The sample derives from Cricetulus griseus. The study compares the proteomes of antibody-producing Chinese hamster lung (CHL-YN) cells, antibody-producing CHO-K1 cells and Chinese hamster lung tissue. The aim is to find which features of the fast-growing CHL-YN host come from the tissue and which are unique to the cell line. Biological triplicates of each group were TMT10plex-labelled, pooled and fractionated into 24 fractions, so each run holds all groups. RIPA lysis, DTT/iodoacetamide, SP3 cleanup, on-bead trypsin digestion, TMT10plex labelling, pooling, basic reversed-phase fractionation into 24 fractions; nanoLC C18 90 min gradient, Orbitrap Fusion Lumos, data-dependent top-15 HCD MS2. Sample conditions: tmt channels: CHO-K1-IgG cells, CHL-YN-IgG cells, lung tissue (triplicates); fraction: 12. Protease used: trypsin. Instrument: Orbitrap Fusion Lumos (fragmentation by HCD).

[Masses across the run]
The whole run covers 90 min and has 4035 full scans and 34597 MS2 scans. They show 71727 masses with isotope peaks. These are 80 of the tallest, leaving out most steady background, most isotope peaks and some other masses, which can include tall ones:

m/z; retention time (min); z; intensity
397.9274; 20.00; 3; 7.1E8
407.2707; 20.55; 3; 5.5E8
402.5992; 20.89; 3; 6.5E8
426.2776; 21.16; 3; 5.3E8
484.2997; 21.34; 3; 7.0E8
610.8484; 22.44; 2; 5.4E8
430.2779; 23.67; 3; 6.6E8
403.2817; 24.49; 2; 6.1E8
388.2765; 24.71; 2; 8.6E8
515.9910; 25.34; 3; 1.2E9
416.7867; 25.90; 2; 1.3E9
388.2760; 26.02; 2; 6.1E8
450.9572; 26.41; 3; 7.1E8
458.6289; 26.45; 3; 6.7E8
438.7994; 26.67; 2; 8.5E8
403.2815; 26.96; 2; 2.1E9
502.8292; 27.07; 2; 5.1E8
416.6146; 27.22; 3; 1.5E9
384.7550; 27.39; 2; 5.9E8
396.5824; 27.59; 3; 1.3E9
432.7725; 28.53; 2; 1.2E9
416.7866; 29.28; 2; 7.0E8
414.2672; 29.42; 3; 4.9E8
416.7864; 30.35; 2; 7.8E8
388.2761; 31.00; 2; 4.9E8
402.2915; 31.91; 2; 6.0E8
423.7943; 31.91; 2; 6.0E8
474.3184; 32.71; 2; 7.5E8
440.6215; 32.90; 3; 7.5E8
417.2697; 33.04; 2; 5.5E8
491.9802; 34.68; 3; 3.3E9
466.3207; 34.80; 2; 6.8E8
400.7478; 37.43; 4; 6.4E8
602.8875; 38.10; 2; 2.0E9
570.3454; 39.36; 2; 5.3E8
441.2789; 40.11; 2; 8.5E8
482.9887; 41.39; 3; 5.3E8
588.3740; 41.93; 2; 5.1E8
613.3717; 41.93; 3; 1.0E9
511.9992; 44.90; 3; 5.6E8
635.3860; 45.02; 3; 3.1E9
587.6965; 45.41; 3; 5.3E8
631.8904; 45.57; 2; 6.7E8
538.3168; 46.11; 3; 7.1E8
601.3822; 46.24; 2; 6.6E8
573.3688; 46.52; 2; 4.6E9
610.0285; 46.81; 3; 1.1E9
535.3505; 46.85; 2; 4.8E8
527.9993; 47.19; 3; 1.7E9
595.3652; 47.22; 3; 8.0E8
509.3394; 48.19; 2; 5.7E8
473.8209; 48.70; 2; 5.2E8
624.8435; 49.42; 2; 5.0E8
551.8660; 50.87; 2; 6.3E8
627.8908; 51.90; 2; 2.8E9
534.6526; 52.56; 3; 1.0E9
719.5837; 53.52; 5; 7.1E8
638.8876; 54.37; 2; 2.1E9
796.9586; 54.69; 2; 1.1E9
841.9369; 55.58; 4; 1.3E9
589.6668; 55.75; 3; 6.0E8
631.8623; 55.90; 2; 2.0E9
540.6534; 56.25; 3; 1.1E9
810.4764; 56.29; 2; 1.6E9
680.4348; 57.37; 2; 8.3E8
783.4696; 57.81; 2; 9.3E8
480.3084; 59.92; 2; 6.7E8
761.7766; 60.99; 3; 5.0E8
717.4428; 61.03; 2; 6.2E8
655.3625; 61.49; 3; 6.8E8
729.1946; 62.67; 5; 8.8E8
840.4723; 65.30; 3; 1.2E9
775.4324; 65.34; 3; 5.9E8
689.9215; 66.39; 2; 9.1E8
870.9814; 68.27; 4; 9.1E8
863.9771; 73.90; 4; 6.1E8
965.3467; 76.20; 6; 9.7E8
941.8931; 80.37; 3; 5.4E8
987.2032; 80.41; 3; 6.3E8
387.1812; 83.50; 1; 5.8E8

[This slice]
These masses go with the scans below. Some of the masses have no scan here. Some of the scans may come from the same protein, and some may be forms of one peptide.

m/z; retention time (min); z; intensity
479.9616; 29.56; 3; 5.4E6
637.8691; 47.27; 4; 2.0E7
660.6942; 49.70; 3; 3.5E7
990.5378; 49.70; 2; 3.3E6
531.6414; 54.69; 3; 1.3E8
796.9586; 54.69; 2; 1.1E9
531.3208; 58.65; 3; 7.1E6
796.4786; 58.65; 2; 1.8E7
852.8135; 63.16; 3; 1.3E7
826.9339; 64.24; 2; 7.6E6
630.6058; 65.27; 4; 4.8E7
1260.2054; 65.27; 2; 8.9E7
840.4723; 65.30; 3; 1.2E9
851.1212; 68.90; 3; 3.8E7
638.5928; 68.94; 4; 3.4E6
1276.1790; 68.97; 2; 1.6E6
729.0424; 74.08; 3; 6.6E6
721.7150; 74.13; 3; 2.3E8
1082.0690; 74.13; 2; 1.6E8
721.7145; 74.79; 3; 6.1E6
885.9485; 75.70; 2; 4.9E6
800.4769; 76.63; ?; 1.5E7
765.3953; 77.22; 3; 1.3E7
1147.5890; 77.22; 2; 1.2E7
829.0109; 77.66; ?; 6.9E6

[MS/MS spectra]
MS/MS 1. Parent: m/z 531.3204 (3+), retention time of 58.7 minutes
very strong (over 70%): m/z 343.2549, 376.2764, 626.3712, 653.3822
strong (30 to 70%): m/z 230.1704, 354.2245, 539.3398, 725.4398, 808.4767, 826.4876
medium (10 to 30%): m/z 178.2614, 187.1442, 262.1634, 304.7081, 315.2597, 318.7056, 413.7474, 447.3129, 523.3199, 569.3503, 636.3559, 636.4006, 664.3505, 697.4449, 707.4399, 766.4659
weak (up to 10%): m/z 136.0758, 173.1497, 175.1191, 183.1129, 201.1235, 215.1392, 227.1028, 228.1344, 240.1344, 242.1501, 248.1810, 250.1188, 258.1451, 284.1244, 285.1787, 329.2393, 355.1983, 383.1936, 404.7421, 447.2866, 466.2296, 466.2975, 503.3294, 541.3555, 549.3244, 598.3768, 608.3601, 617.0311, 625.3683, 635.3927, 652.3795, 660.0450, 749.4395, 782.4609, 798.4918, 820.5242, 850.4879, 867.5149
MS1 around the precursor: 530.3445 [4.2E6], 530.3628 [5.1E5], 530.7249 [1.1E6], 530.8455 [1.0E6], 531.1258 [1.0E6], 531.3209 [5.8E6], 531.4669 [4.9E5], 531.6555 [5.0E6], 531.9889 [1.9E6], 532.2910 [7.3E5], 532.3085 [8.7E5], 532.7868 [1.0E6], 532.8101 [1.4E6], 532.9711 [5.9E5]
Marked peaks: 626.3712 (b4); 653.3822 (y3); 376.2764 (y1); 343.2549 (b1); 230.1704 (intact tag); 539.3398 (y2); 725.4398 (b5); 808.4767 (b6-H2O); 826.4876 (b6); 569.3503 (b3); 636.3559 (y3-NH3); 697.4449 (a5); 187.1442 (int. TI-CO); 315.2597 (a1); 766.4659 (y4); 136.0758 (immonium Y); 749.4395 (y4-NH3); 798.4918 (a6); 284.1244 (int. PEG); 867.5149 (y5); 240.1344 (int. GVT-H2O); 608.3601 (b4-H2O); 541.3555 (a3); 201.1235 (int. VT); 850.4879 (y5-NH3); 215.1392 (int. TI); 228.1344 (int. IN); 227.1028 (int. PE); 598.3768 (a4); 183.1129 (int. VT-H2O); 258.1451 (int. GVT); 383.1936 (int. PEGV)
Proposed peptides: {"(+229.16)-LPEGVTINYK(+229.16)": "high"}

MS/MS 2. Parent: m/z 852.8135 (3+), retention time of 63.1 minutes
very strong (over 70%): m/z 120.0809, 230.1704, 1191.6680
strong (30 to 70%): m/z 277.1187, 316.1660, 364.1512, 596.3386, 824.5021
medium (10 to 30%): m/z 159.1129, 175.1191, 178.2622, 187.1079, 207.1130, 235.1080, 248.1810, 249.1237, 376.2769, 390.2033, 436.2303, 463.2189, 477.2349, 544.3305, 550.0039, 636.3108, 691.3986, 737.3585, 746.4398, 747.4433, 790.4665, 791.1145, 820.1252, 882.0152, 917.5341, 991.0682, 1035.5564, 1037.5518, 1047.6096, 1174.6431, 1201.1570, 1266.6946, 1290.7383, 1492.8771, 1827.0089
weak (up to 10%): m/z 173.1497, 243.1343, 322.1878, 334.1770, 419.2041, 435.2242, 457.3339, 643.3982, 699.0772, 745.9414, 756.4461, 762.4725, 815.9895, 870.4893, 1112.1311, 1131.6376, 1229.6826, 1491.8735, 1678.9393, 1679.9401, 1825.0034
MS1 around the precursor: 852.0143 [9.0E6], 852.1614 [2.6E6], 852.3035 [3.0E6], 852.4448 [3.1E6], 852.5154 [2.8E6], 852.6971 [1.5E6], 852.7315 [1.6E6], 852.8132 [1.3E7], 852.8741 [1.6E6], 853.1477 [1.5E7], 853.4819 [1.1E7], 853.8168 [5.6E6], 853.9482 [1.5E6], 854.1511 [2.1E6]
Marked peaks: 230.1704 (intact tag); 120.0809 (immonium F); 1191.6680 (y8); 824.5021 (y10 2+); 316.1660 (b3-H2O); 596.3386 (y8 2+); 364.1512 (int. SFE); 277.1187 (int. FE); 207.1130 (int. SF-CO); 175.1191 (y1); 991.0682 (y13 2+); 436.2303 (y3); 235.1080 (int. SF); 1174.6431 (y8-NH3); 917.5341 (y12 2+); 463.2189 (b4); 187.1079 (b2); 1266.6946 (b9); 1047.6096 (y14 2+); 159.1129 (a2); 691.3986 (int. FADK(+229.16)); 737.3585 (y6); 1290.7383 (y9); 249.1237 (int. FE-CO); 544.3305 (int. ADK(+229.16)); 477.2349 (int. SFEL); 636.3108 (y5); 882.0152 (y11 2+); 390.2033 (int. FEL); 1112.1311 (y15 2+); 457.3339 (int. K(+229.16)V); 870.4893 (int. PK(+229.16)TAEN); 435.2242 (a4); 419.2041 (y3-NH3); 334.1770 (b3); 815.9895 (y10-NH3 2+); 643.3982 (int. ADK(+229.16)V); 322.1878 (y2); 756.4461 (int. PK(+229.16)TAE); 243.1343 (int. EL)
Proposed peptides: {"VSFELFADK(+229.16)VPK(+229.16)TAENFR": "high"}

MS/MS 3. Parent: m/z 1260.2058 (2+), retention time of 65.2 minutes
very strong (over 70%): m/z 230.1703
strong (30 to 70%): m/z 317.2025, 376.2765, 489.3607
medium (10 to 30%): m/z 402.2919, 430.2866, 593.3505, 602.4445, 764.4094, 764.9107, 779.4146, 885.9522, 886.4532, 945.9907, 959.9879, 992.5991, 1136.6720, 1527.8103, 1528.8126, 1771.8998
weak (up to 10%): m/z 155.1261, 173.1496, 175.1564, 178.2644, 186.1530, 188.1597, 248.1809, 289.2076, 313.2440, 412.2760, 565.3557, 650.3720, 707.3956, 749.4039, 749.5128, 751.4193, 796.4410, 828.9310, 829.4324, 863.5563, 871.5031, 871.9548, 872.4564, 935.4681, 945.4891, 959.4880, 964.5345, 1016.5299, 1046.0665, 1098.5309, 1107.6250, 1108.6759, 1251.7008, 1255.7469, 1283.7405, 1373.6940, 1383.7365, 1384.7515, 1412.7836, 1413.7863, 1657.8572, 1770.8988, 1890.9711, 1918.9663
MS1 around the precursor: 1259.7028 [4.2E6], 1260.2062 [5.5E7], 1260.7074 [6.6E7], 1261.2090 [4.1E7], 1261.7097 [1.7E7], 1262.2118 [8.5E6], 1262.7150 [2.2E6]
Marked peaks: 230.1703 (intact tag); 376.2765 (y1); 489.3607 (y2); 317.2025 (b1); 886.4532 (b11 2+ 13C); 430.2866 (b2); 1528.8126 (b9 13C); 1527.8103 (b9); 402.2919 (a2); 779.4146 (b5); 593.3505 (b3); 885.9522 (b11 2+); 764.9107 (b9 2+ 13C); 1136.6720 (b6); 602.4445 (y3); 1771.8998 (b11 13C); 992.5991 (y6); 764.4094 (b9 2+); 289.2076 (a1); 650.3720 (b4); 751.4193 (a5); 749.5128 (y4); 1108.6759 (a6); 1770.8988 (b11); 829.4324 (b10 2+ 13C); 565.3557 (a3); 863.5563 (y5); 1413.7863 (b8 13C); 1412.7836 (b8); 1283.7405 (b7); 959.4880 (b12 2+); 1107.6250 (y7); 749.4039 (int. K(+229.16)FED); 1255.7469 (a7); 828.9310 (b10 2+); 1384.7515 (y9 13C); 1251.7008 (prec-NH3 2+); 707.3956 (int. YGEK(+229.16)); 412.2760 (b2-H2O); 1383.7365 (y9)
Proposed peptides: {"(+229.16)-SIYGEK(+229.16)FEDENFILK(+229.16)": "high"}

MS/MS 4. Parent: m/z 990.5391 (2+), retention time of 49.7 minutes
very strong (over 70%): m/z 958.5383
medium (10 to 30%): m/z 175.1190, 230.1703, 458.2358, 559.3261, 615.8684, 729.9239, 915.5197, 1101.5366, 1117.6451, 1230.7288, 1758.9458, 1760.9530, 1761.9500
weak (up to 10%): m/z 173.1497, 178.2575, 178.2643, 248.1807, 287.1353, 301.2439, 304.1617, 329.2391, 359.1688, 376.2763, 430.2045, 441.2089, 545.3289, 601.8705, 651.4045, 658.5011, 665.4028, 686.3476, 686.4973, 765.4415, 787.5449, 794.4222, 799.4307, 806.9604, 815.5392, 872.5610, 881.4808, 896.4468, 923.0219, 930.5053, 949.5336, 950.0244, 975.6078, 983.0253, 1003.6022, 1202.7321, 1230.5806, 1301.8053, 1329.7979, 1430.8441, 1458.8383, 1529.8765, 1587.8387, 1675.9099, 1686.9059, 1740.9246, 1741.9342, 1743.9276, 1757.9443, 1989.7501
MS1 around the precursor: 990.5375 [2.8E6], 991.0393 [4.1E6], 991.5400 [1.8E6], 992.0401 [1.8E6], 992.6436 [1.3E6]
Marked peaks: 958.5383 (prec-CH4SO 2+); 230.1703 (intact tag); 559.3261 (b6 2+); 615.8684 (b7 2+); 729.9239 (b9 2+); 1101.5366 (y10-CH4SO); 175.1190 (y1); 1117.6451 (b6); 458.2358 (y4-CH4SO); 1230.7288 (b7); 1587.8387 (y12-CH4SO); 665.4028 (b8 2+); 1458.8383 (b9); 1329.7979 (b8); 1230.5806 (y11-CH4SO); 765.4415 (b10 2+); 301.2439 (a1); 815.5392 (b3); 686.4973 (b2); 329.2391 (b1); 304.1617 (y2); 1301.8053 (a8); 1003.6022 (b5); 1202.7321 (a7); 787.5449 (a3); 1529.8765 (b10); 1430.8441 (a9); 975.6078 (a5); 658.5011 (a2); 686.3476 (y6-CH4SO); 287.1353 (y2-NH3); 799.4307 (y7-CH4SO); 872.5610 (b4)
Proposed peptides: {"(+229.16)-VK(+229.16)EGMNIVEAM(+15.99)ER": "high"}

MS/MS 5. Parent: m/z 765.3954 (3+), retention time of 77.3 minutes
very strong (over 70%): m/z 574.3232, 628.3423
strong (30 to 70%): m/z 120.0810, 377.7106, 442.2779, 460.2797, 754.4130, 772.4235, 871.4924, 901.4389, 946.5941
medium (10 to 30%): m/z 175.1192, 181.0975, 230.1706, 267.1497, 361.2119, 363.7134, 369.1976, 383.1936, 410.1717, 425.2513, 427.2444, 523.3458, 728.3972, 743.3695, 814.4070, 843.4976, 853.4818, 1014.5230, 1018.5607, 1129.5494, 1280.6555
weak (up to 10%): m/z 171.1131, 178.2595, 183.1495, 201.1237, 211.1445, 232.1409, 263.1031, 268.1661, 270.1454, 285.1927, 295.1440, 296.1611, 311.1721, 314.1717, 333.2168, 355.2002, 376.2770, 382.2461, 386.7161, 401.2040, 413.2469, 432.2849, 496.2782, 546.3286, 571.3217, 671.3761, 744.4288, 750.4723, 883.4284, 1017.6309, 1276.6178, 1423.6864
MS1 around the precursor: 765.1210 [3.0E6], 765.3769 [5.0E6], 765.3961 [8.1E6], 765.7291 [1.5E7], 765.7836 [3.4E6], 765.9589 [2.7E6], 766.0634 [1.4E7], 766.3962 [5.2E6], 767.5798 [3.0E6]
Marked peaks: 574.3232 (b3); 628.3423 (y6); 442.2779 (y4); 901.4389 (y9); 871.4924 (b6); 754.4130 (b5-H2O); 120.0810 (immonium F); 772.4235 (b5); 460.2797 (b2); 814.4070 (y8); 743.3695 (y7); 425.2513 (y4-NH3); 1129.5494 (y11); 1014.5230 (y10); 410.1717 (int. FFD); 361.2119 (b1); 843.4976 (a6); 1018.5607 (b7); 267.1497 (int. FF-CO); 230.1706 (intact tag); 1280.6555 (b9); 853.4818 (b6-H2O); 175.1192 (y1); 1276.6178 (y12); 183.1495 (int. PL-CO); 201.1237 (int. TV); 744.4288 (a5); 1423.6864 (y13); 232.1409 (y2); 295.1440 (int. FF); 211.1445 (int. PL); 546.3286 (a3); 263.1031 (int. FD); 671.3761 (b4); 268.1661 (int. PLG); 333.2168 (a1); 171.1131 (int. LG); 571.3217 (y5); 432.2849 (a2); 883.4284 (y9-H2O); 311.1721 (int. VNP)
Proposed peptides: {"(+229.16)-MVNPTVFFDISADGEPLGR": "high"}

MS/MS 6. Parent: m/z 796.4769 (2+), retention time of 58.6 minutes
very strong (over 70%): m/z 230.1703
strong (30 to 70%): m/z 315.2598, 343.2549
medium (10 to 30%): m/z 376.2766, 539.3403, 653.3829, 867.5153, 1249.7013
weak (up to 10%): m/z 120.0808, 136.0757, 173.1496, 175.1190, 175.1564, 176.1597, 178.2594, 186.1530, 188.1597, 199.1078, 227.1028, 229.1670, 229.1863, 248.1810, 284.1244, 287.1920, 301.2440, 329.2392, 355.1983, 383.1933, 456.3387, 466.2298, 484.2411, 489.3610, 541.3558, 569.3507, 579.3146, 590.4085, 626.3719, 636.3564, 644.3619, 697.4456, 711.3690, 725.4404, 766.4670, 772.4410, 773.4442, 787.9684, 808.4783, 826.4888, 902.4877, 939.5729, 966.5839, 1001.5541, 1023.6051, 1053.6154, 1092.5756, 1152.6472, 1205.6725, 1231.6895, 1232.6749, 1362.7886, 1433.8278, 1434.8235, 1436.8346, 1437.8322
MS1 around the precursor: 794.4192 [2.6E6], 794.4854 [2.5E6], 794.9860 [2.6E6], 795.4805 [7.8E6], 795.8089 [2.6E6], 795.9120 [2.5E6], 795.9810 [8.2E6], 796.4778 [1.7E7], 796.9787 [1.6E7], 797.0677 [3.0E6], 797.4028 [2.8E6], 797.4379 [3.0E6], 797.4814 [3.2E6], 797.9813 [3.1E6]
The same neutral mass as scan 1, at another charge and at about the same time. Shared peaks include that scan's b4, b5, b6, y1, y2, y3, y4 and y5.
Marked peaks: 230.1703 (intact tag); 343.2549 (b1); 315.2598 (a1); 1249.7013 (y9); 653.3829 (y3); 376.2766 (y1); 867.5153 (y5); 539.3403 (y2); 766.4670 (y4); 1023.6051 (y7); 284.1244 (int. PEG); 826.4888 (b6); 626.3719 (b4); 383.1933 (int. PEGV); 725.4404 (b5); 227.1028 (int. PE); 1053.6154 (b8); 697.4456 (a5); 569.3507 (b3); 1232.6749 (y9-NH3); 1152.6472 (y8); 484.2411 (int. PEGVT); 199.1078 (int. PE-CO); 636.3564 (y3-NH3); 136.0757 (immonium Y); 966.5839 (y6); 1231.6895 (y9-H2O); 939.5729 (b7); 541.3558 (a3); 787.9684 (prec-NH3 2+); 808.4783 (b6-H2O)
Proposed peptides: {"(+229.16)-LPEGVTINYK(+229.16)": "high"}

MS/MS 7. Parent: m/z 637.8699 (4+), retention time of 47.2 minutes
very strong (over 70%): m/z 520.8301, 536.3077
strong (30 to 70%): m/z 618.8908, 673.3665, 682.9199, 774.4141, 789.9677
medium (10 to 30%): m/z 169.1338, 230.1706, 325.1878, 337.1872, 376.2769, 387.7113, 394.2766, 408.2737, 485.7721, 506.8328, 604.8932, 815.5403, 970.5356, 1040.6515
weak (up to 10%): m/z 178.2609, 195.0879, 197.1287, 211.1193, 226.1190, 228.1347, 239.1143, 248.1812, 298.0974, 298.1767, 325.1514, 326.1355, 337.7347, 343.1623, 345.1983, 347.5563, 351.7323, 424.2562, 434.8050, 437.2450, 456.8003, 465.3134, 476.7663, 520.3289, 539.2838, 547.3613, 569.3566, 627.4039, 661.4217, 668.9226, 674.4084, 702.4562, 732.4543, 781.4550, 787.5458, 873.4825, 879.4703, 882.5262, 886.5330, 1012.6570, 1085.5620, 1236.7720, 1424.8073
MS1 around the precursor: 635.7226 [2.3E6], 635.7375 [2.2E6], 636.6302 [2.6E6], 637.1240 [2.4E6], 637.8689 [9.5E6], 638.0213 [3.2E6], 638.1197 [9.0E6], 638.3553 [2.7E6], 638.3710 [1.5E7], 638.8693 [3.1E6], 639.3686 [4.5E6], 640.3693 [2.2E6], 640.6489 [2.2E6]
Marked peaks: 520.8301 (b5 2+); 536.3077 (y2); 789.9677 (b10 2+); 618.8908 (b7 2+); 774.4141 (y4); 682.9199 (b8 2+); 673.3665 (y3); 408.2737 (b3 2+); 230.1706 (intact tag); 337.1872 (y3 2+); 376.2769 (y1); 485.7721 (y6 2+); 970.5356 (y6); 1040.6515 (b5); 169.1338 (int. PV-CO); 387.7113 (y4 2+); 815.5403 (b3); 325.1878 (int. QPV); 569.3566 (b6 2+); 539.2838 (int. PVQVD); 197.1287 (int. PV); 702.4562 (b2); 239.1143 (int. TH); 351.7323 (b2 2+); 456.8003 (b4 2+); 787.5458 (a3); 345.1983 (b1); 732.4543 (b9 2+); 1012.6570 (a5); 343.1623 (int. QVD); 1085.5620 (y7); 226.1190 (int. PQ); 781.4550 (b10-NH3 2+); 873.4825 (y5); 298.1767 (int. PVT); 476.7663 (y6-H2O 2+); 1236.7720 (b7); 437.2450 (y5 2+); 228.1347 (int. VQ); 211.1193 (int. TH-CO); 298.0974 (int. HC(+57.02)); 674.4084 (b8-NH3 2+); 424.2562 (int. PVQV)
Proposed peptides: {"(+229.16)-DK(+229.16)LPQPVQVDPVTHC(+57.02)K(+229.16)": "high"}

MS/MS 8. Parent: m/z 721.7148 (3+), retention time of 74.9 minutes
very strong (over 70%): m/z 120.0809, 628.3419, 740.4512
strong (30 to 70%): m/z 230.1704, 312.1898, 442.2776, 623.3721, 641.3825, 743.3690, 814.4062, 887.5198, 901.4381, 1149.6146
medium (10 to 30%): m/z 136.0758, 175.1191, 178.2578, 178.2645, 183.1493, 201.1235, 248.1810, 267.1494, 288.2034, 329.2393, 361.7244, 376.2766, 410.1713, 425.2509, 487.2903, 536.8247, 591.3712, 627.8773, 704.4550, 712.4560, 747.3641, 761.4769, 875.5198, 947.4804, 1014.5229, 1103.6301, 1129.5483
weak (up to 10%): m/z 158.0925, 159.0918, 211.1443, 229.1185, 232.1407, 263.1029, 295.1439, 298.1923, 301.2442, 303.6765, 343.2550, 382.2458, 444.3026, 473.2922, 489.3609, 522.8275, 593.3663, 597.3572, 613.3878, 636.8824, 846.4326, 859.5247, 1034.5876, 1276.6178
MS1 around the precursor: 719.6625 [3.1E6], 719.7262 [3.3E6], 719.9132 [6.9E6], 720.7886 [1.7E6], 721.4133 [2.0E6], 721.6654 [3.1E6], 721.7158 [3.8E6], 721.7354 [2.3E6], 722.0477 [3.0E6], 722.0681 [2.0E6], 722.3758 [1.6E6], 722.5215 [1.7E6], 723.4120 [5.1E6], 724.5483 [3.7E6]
Against scan 5, this peptide measures about 131.04 Da lighter. The peaks in common include scan 5's y4, y6, y7, y8, y9, y10, y11 and y12. Shifted by that mass: scan 5's b2 to 329.2393 (b1 here), b5 to 641.3825 (b4 here), b6 to 740.4512 (b5 here), b7 to 887.5198 (b6 here), b9 to 1149.6146 (b8 here).
Marked peaks: 740.4512 (b5); 120.0809 (immonium F); 628.3419 (y6); 442.2776 (y4); 230.1704 (intact tag); 901.4381 (y9); 1149.6146 (b8); 641.3825 (b4); 887.5198 (b6); 623.3721 (b4-H2O); 743.3690 (y7); 814.4062 (y8); 712.4560 (a5); 175.1191 (y1); 410.1713 (int. FFD); 329.2393 (b1); 425.2509 (y4-NH3); 201.1235 (int. TV); 1014.5229 (y10); 1129.5483 (y11); 267.1494 (int. FF-CO); 183.1493 (int. PL-CO); 211.1443 (int. PL); 301.2442 (a1); 232.1407 (y2); 613.3878 (a4); 263.1029 (int. FD); 295.1439 (int. FF); 158.0925 (y1-NH3); 1034.5876 (b7); 1276.6178 (y12); 859.5247 (a6); 229.1185 (int. DI)
Proposed peptides: {"(+229.16)-VNPTVFFDISADGEPLGR": "high"}

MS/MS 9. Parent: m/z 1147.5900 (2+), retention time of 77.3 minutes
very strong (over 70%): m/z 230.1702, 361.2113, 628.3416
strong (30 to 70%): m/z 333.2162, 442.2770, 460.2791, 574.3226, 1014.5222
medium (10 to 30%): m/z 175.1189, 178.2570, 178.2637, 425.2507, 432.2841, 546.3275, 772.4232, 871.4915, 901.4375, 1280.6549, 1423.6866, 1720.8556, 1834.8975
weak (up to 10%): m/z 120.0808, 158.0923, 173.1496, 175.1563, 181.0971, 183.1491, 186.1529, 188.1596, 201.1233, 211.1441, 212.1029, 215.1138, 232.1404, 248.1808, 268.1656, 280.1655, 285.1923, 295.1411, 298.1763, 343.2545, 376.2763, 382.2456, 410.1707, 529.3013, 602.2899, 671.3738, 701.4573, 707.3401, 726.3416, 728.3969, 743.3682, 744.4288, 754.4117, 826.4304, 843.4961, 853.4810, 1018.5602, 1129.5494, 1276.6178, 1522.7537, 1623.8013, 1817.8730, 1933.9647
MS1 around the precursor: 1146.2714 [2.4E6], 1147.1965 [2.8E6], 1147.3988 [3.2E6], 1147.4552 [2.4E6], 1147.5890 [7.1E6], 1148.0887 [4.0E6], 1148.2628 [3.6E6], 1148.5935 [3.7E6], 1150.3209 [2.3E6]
Same neutral mass as scan 5, at another charge and at about the same time. Shared peaks include scan 5's y4, y6, y7, y9, y10, y11, y12 and y13.
Marked peaks: 628.3416 (y6); 230.1702 (intact tag); 361.2113 (b1); 442.2770 (y4); 574.3226 (b3); 1014.5222 (y10); 460.2791 (b2); 333.2162 (a1); 1720.8556 (y16); 1423.6866 (y13); 425.2507 (y4-NH3); 772.4232 (b5); 432.2841 (a2); 871.4915 (b6); 175.1189 (y1); 546.3275 (a3); 901.4375 (y9); 1280.6549 (b9); 1834.8975 (y17); 183.1491 (int. PL-CO); 1276.6178 (y12); 1129.5494 (y11); 1522.7537 (y14); 1018.5602 (b7); 211.1441 (int. PL); 843.4961 (a6); 120.0808 (immonium F); 707.3401 (int. PTVFFD); 744.4288 (a5); 671.3738 (b4); 754.4117 (b5-H2O); 1933.9647 (y18); 853.4810 (b6-H2O); 743.3682 (y7); 410.1707 (int. FFD); 1623.8013 (y15); 232.1404 (y2); 298.1763 (int. PTV); 268.1656 (int. PLG); 212.1029 (int. NP); 1817.8730 (y17-NH3); 158.0923 (y1-NH3); 215.1138 (y2-NH3); 280.1655 (int. PTV-H2O); 201.1233 (int. TV); 726.3416 (y7-NH3)
Proposed peptides: {"(+229.16)-MVNPTVFFDISADGEPLGR": "high"}

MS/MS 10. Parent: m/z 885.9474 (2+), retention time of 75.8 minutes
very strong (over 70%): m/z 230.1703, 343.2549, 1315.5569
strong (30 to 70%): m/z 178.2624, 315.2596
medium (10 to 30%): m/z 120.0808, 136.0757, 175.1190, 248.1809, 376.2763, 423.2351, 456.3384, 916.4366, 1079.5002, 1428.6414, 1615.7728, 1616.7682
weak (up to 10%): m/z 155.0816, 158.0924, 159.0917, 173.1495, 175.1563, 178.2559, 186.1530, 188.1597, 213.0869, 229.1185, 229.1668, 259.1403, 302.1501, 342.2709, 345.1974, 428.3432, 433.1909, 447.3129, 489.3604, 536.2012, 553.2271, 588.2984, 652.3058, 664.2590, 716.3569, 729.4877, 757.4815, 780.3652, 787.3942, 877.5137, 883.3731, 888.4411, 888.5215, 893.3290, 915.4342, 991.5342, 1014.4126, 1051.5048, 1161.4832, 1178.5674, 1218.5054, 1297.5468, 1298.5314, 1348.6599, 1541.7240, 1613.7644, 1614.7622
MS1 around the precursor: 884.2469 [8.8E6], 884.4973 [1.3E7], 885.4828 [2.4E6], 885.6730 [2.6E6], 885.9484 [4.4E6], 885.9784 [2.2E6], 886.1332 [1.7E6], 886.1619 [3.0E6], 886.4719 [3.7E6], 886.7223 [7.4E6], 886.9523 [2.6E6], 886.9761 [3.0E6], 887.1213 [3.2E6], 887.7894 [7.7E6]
Marked peaks: 230.1703 (intact tag); 343.2549 (b1); 1315.5569 (y12); 315.2596 (a1); 456.3384 (b2); 423.2351 (y3); 1428.6414 (y13); 175.1190 (y1); 120.0808 (immonium F); 1218.5054 (y11); 428.3432 (a2); 302.1501 (int. PGF); 757.4815 (b5); 1298.5314 (y12-NH3); 883.3731 (y8); 155.0816 (int. PG); 259.1403 (y2-NH3); 1014.4126 (y9); 1297.5468 (y12-H2O); 536.2012 (int. PGFMC); 652.3058 (y6); 158.0924 (y1-NH3); 1161.4832 (y10); 888.5215 (b6); 729.4877 (a5); 780.3652 (y7); 1348.6599 (b11); 991.5342 (b7); 664.2590 (int. PGFMCQ); 433.1909 (int. PGFM)
Proposed peptides: {"(+229.16)-IIPGFMCQGGDFTR": "high"}

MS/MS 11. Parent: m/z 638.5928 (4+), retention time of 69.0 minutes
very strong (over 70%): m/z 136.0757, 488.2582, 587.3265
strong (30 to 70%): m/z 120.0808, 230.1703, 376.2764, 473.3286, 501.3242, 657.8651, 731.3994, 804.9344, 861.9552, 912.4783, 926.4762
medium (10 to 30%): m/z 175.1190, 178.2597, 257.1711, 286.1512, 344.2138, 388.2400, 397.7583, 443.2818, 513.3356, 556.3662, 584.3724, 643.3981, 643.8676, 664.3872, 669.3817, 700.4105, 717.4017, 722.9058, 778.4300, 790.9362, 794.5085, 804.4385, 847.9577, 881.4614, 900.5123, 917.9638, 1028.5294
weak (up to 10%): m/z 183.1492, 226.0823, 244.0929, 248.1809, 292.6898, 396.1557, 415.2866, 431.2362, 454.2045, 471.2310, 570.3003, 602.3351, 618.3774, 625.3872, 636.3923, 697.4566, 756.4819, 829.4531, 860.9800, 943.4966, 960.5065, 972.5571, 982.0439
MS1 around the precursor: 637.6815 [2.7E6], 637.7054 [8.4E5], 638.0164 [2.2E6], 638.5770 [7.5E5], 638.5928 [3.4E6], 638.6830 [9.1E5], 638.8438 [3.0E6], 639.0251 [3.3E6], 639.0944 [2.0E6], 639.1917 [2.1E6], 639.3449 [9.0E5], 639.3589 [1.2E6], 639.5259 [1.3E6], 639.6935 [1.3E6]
Marked peaks: 488.2582 (y4); 587.3265 (y5); 861.9552 (b13 2+); 926.4762 (b14 2+); 657.8651 (b10 2+); 731.3994 (b11 2+); 120.0808 (immonium F); 230.1703 (intact tag); 804.9344 (b12 2+); 700.4105 (y6); 443.2818 (b2); 175.1190 (y1); 344.2138 (b1); 643.3981 (b4); 556.3662 (b3); 917.9638 (b14-NH3 2+); 286.1512 (y2-NH3); 471.2310 (y4-NH3); 829.4531 (y7); 625.3872 (b4-H2O); 415.2866 (a2); 972.5571 (b7); 226.0823 (int. NE-H2O); 431.2362 (y3); 570.3003 (y5-NH3); 244.0929 (int. NE); 756.4819 (b5); 943.4966 (y8)
Proposed peptides: {"(+229.16)-NVLSLTDRGEFFNELVGQQR": "high"}
Probable co-eluting peptide: (+229.16)-TGLYNYYDDEK(+229.16)EK(+229.16)LQILEMPLAHK(+229.16) (6+, m/z 638.86): 376.2764 (y1); 388.2400 (b2); 501.3242 (b3); 513.3356 (y2); 584.3724 (y3); 664.3872 (b4); 697.4566 (y4); 778.4300 (b5); 794.5085 (y5)

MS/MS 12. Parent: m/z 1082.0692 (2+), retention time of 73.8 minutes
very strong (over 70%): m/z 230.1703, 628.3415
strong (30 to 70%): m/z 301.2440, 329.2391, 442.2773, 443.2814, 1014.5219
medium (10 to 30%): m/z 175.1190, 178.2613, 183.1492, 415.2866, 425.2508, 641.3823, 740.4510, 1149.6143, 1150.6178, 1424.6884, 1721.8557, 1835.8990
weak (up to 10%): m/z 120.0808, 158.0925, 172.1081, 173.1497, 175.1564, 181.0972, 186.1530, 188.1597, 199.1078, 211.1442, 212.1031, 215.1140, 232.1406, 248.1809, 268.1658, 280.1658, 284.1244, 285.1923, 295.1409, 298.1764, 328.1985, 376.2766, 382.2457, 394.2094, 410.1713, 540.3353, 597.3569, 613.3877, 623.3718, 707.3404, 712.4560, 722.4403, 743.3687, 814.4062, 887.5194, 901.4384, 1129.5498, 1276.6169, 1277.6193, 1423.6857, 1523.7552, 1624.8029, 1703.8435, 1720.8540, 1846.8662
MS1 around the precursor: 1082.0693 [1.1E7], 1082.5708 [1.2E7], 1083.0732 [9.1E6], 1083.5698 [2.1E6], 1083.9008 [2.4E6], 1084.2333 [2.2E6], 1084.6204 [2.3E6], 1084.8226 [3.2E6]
The same neutral mass as scan 8, in a different charge state. Recurring here: scan 8's y4, y6, y7, y8, y9, y10, y11 and y12.
Marked peaks: 230.1703 (intact tag); 628.3415 (y6); 443.2814 (b2); 442.2773 (y4); 329.2391 (b1); 301.2440 (a1); 1014.5219 (y10); 425.2508 (y4-NH3); 1721.8557 (b14); 641.3823 (b4); 740.4510 (b5); 175.1190 (y1); 415.2866 (a2); 1150.6178 (b8 13C); 1149.6143 (b8); 183.1492 (int. PL-CO); 712.4560 (a5); 211.1442 (int. PL); 887.5194 (b6); 613.3877 (a4); 1277.6193 (y12 13C); 901.4384 (y9); 120.0808 (immonium F); 410.1713 (int. FFD); 1423.6857 (y13); 1129.5498 (y11); 1276.6169 (y12); 1720.8540 (y16); 232.1406 (y2); 540.3353 (b3); 623.3718 (b4-H2O); 181.0972 (int. PT-H2O); 743.3687 (y7); 212.1031 (int. NP); 158.0925 (y1-NH3); 707.3404 (int. PTVFFD); 215.1140 (y2-NH3); 280.1658 (int. PTV-H2O); 394.2094 (int. VFF); 328.1985 (y3-NH3); 199.1078 (int. PT); 268.1658 (int. PLG); 298.1764 (int. PTV); 814.4062 (y8); 284.1244 (int. GEP); 722.4403 (b5-H2O); 1703.8435 (b14-H2O)
Proposed peptides: {"(+229.16)-VNPTVFFDISADGEPLGR": "high"}

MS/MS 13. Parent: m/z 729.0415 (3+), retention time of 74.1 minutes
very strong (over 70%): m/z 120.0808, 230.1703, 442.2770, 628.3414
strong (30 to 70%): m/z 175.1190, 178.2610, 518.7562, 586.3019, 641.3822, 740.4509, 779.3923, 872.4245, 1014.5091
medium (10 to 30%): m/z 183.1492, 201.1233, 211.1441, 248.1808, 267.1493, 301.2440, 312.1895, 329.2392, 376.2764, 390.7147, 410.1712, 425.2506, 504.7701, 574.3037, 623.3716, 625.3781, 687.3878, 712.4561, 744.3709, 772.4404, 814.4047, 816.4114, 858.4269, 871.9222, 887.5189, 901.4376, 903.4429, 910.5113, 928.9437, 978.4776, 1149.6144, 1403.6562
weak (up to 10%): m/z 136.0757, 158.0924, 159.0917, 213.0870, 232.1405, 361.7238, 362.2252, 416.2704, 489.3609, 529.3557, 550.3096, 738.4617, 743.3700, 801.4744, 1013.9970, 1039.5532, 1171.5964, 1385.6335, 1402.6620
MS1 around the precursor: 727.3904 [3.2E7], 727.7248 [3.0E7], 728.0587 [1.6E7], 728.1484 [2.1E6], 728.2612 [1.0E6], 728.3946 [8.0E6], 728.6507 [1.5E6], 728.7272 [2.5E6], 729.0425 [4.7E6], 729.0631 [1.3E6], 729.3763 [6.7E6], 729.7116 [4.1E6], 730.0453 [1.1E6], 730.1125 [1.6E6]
Relative to scan 12, the neutral mass is about 21.98 Da heavier. Shared peaks include that scan's b6, y1, y2, y4, y6, y7, y8 and y9. Shifted by that mass: scan 12's b8 to 1171.5964.
Marked peaks: 230.1703 (intact tag); 628.3414 (y6); 120.0808 (immonium F); 442.2770 (y4); 740.4509 (b5); 175.1190 (y1); 641.3822 (b4); 872.4245 (y16 2+ 13C); 329.2392 (b1); 901.4376 (y9); 928.9437 (y17 2+); 301.2440 (a1); 871.9222 (y16 2+); 425.2506 (y4-NH3); 623.3716 (b4-H2O); 183.1492 (int. PL-CO); 887.5189 (b6); 201.1233 (int. TV); 211.1441 (int. PL); 712.4561 (a5); 814.4047 (y8); 232.1405 (y2); 1171.5964 (b8); 158.0924 (y1-NH3); 743.3700 (y7)
Proposed peptides: {"(+229.16)-VNPTVFFDISADGEPLGR with a sodium ion in place of a proton (+21.982 Da) (unlocalised)": "fairly high"}

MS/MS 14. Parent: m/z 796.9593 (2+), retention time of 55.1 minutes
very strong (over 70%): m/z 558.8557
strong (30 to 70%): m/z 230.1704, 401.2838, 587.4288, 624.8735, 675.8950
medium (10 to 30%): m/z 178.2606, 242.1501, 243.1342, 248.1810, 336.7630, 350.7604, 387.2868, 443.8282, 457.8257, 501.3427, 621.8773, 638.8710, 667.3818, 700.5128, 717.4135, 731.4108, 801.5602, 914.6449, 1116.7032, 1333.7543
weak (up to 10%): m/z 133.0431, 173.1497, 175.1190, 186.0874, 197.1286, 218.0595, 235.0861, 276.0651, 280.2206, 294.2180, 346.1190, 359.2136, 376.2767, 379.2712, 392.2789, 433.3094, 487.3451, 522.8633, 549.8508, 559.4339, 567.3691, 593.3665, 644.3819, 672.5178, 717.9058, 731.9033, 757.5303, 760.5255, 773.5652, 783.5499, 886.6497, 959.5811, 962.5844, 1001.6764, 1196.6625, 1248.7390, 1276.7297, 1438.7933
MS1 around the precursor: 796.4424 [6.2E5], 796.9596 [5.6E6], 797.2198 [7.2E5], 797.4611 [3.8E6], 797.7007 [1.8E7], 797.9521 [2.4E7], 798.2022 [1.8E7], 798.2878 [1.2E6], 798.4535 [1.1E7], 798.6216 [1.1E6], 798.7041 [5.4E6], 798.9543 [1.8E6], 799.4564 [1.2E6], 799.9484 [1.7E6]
Marked peaks: 558.8557 (b6 2+); 230.1704 (intact tag); 587.4288 (b1); 1116.7032 (b6); 667.3818 (b8 2+); 801.5602 (b3); 638.8710 (b7 2+); 243.1342 (y2-NH3); 501.3427 (b5 2+); 700.5128 (b2); 731.4108 (b9 2+); 242.1501 (y2-H2O); 914.6449 (b4); 1333.7543 (b8); 886.6497 (a4); 1248.7390 (a7); 1001.6764 (b5); 186.0874 (int. GQ); 559.4339 (a1); 549.8508 (b6-H2O 2+); 672.5178 (a2); 1276.7297 (b7); 133.0431 (immonium C(cam)); 346.1190 (int. C(+57.02)GQ); 783.5499 (b3-H2O); 276.0651 (int. DC(+57.02)); 773.5652 (a3); 218.0595 (int. C(+57.02)G)
Proposed peptides: {"(+229.16)-K(+229.16)ITISDC(+57.02)GQL": "high"}

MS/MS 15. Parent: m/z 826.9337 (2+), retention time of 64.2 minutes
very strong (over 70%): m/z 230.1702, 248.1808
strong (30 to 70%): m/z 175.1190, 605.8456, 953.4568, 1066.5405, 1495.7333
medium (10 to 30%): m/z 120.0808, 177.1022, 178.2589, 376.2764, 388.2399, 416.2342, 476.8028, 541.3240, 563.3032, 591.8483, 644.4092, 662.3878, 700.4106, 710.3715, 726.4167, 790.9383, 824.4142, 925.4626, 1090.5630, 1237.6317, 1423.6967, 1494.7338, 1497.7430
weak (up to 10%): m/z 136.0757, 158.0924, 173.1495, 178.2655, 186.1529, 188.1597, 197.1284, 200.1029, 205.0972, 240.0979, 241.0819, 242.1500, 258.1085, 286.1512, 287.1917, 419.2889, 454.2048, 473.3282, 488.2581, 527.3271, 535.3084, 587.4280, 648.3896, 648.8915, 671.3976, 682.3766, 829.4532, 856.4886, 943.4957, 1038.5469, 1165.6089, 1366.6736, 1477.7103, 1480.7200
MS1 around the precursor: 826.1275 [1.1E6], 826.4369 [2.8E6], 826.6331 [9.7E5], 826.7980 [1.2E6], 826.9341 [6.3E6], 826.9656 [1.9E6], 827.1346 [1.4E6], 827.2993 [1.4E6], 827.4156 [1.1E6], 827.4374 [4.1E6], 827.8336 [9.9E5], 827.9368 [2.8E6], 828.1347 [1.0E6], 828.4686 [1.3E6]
Compared with scan 11, this peptide measures about 898.49 Da lighter. Recurring here: scan 11's y1, y4, y6, y7 and y8.
Marked peaks: 230.1702 (intact tag); 953.4568 (b6); 175.1190 (y1); 1066.5405 (b7); 120.0808 (immonium F); 416.2342 (b2); 824.4142 (b5); 563.3032 (b3); 925.4626 (a6); 710.3715 (b4); 1237.6317 (y10); 700.4106 (y6); 388.2399 (a2); 1090.5630 (y9); 1165.6089 (b8); 943.4957 (y8); 488.2581 (y4); 286.1512 (y2-NH3); 158.0924 (y1-NH3); 287.1917 (b1); 682.3766 (a4); 535.3084 (a3); 1038.5469 (a7); 1366.6736 (y11); 829.4532 (y7)
Proposed peptides: {"(+229.16)-GEFFNELVGQQR": "high"}

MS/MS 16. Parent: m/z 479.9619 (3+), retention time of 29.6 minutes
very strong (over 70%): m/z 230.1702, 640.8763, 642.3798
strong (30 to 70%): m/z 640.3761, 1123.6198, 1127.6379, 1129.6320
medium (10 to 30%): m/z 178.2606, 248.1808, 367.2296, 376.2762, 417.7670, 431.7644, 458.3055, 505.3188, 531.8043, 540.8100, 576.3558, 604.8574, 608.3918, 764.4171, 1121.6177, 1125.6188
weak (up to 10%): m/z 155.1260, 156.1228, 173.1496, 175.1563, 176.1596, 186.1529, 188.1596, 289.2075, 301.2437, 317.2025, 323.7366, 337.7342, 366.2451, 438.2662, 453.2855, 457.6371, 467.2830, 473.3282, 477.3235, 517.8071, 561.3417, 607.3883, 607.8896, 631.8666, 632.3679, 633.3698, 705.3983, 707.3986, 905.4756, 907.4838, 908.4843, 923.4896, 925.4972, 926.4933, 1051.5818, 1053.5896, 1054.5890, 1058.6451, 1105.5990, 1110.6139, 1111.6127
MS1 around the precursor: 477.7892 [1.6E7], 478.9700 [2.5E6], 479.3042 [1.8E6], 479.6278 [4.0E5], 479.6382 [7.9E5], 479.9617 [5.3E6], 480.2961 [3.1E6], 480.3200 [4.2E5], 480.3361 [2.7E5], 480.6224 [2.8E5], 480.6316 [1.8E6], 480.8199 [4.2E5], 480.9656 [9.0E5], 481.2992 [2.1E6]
Marked peaks: 230.1702 (intact tag); 376.2762 (y1); 764.4171 (y5); 576.3558 (y3); 431.7644 (b4 2+); 505.3188 (y2); 531.8043 (b6 2+); 707.3986 (y4); 317.2025 (b1); 561.3417 (y6 2+); 467.2830 (b5 2+); 366.2451 (b3 2+); 289.2075 (a1); 337.7342 (b2 2+)
Proposed peptides: {"(+229.16)-SK(+229.16)GMAEK(+229.16)": "fairly high"}

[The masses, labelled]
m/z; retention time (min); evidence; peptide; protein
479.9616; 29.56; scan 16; (+229.16)-SK(+229.16)GMAEK(+229.16); Itgb1
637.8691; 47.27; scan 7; (+229.16)-DK(+229.16)LPQPVQVDPVTHC(+57.02)K(+229.16); Itgb1
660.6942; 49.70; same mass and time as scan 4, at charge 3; (+229.16)-VK(+229.16)EGMNIVEAM(+15.99)ER; PPIA
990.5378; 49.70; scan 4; (+229.16)-VK(+229.16)EGMNIVEAM(+15.99)ER; PPIA
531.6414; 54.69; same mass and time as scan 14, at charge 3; (+229.16)-K(+229.16)ITISDC(+57.02)GQL; PPIA
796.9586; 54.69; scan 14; (+229.16)-K(+229.16)ITISDC(+57.02)GQL; PPIA
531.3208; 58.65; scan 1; (+229.16)-LPEGVTINYK(+229.16); Itgb1
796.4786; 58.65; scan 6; (+229.16)-LPEGVTINYK(+229.16); Itgb1
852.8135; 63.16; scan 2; VSFELFADK(+229.16)VPK(+229.16)TAENFR; PPIA
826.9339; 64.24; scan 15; (+229.16)-GEFFNELVGQQR; Itgb1
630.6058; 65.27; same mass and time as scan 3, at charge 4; (+229.16)-SIYGEK(+229.16)FEDENFILK(+229.16); PPIA
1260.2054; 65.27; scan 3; (+229.16)-SIYGEK(+229.16)FEDENFILK(+229.16); PPIA
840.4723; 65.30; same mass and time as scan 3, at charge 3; (+229.16)-SIYGEK(+229.16)FEDENFILK(+229.16); PPIA
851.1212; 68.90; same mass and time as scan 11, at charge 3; (+229.16)-NVLSLTDRGEFFNELVGQQR; Itgb1
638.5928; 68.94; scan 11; (+229.16)-NVLSLTDRGEFFNELVGQQR; Itgb1
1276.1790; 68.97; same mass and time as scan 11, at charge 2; (+229.16)-NVLSLTDRGEFFNELVGQQR; Itgb1
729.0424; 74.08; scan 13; (+229.16)-VNPTVFFDISADGEPLGR with a sodium ion in place of a proton (+21.982 Da) (unlocalised); PPIA
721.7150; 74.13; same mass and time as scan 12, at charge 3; (+229.16)-VNPTVFFDISADGEPLGR; PPIA
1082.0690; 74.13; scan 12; (+229.16)-VNPTVFFDISADGEPLGR; PPIA
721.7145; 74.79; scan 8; (+229.16)-VNPTVFFDISADGEPLGR; PPIA
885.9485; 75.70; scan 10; (+229.16)-IIPGFMCQGGDFTR; PPIA
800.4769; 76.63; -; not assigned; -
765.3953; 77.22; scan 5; (+229.16)-MVNPTVFFDISADGEPLGR; PPIA
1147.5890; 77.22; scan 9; (+229.16)-MVNPTVFFDISADGEPLGR; PPIA
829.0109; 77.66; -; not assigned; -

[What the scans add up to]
- Scans 1, 6, 7, 11, 15 and 16: 5 peptides of Integrin beta (Itgb1, G3HZ55). These scans cover residues 99-105, 221-240, 389-398 and 677-692 of its 798 residues.
- Scans 2, 3, 4, 5, 8, 9, 10, 12, 13 and 14: 7 peptides of Peptidyl-prolyl cis-trans isomerase A (PPIA, P14851). These scans cover residues 1-37, 56-69, 77-91, 132-144 and 155-164 of its 164 residues.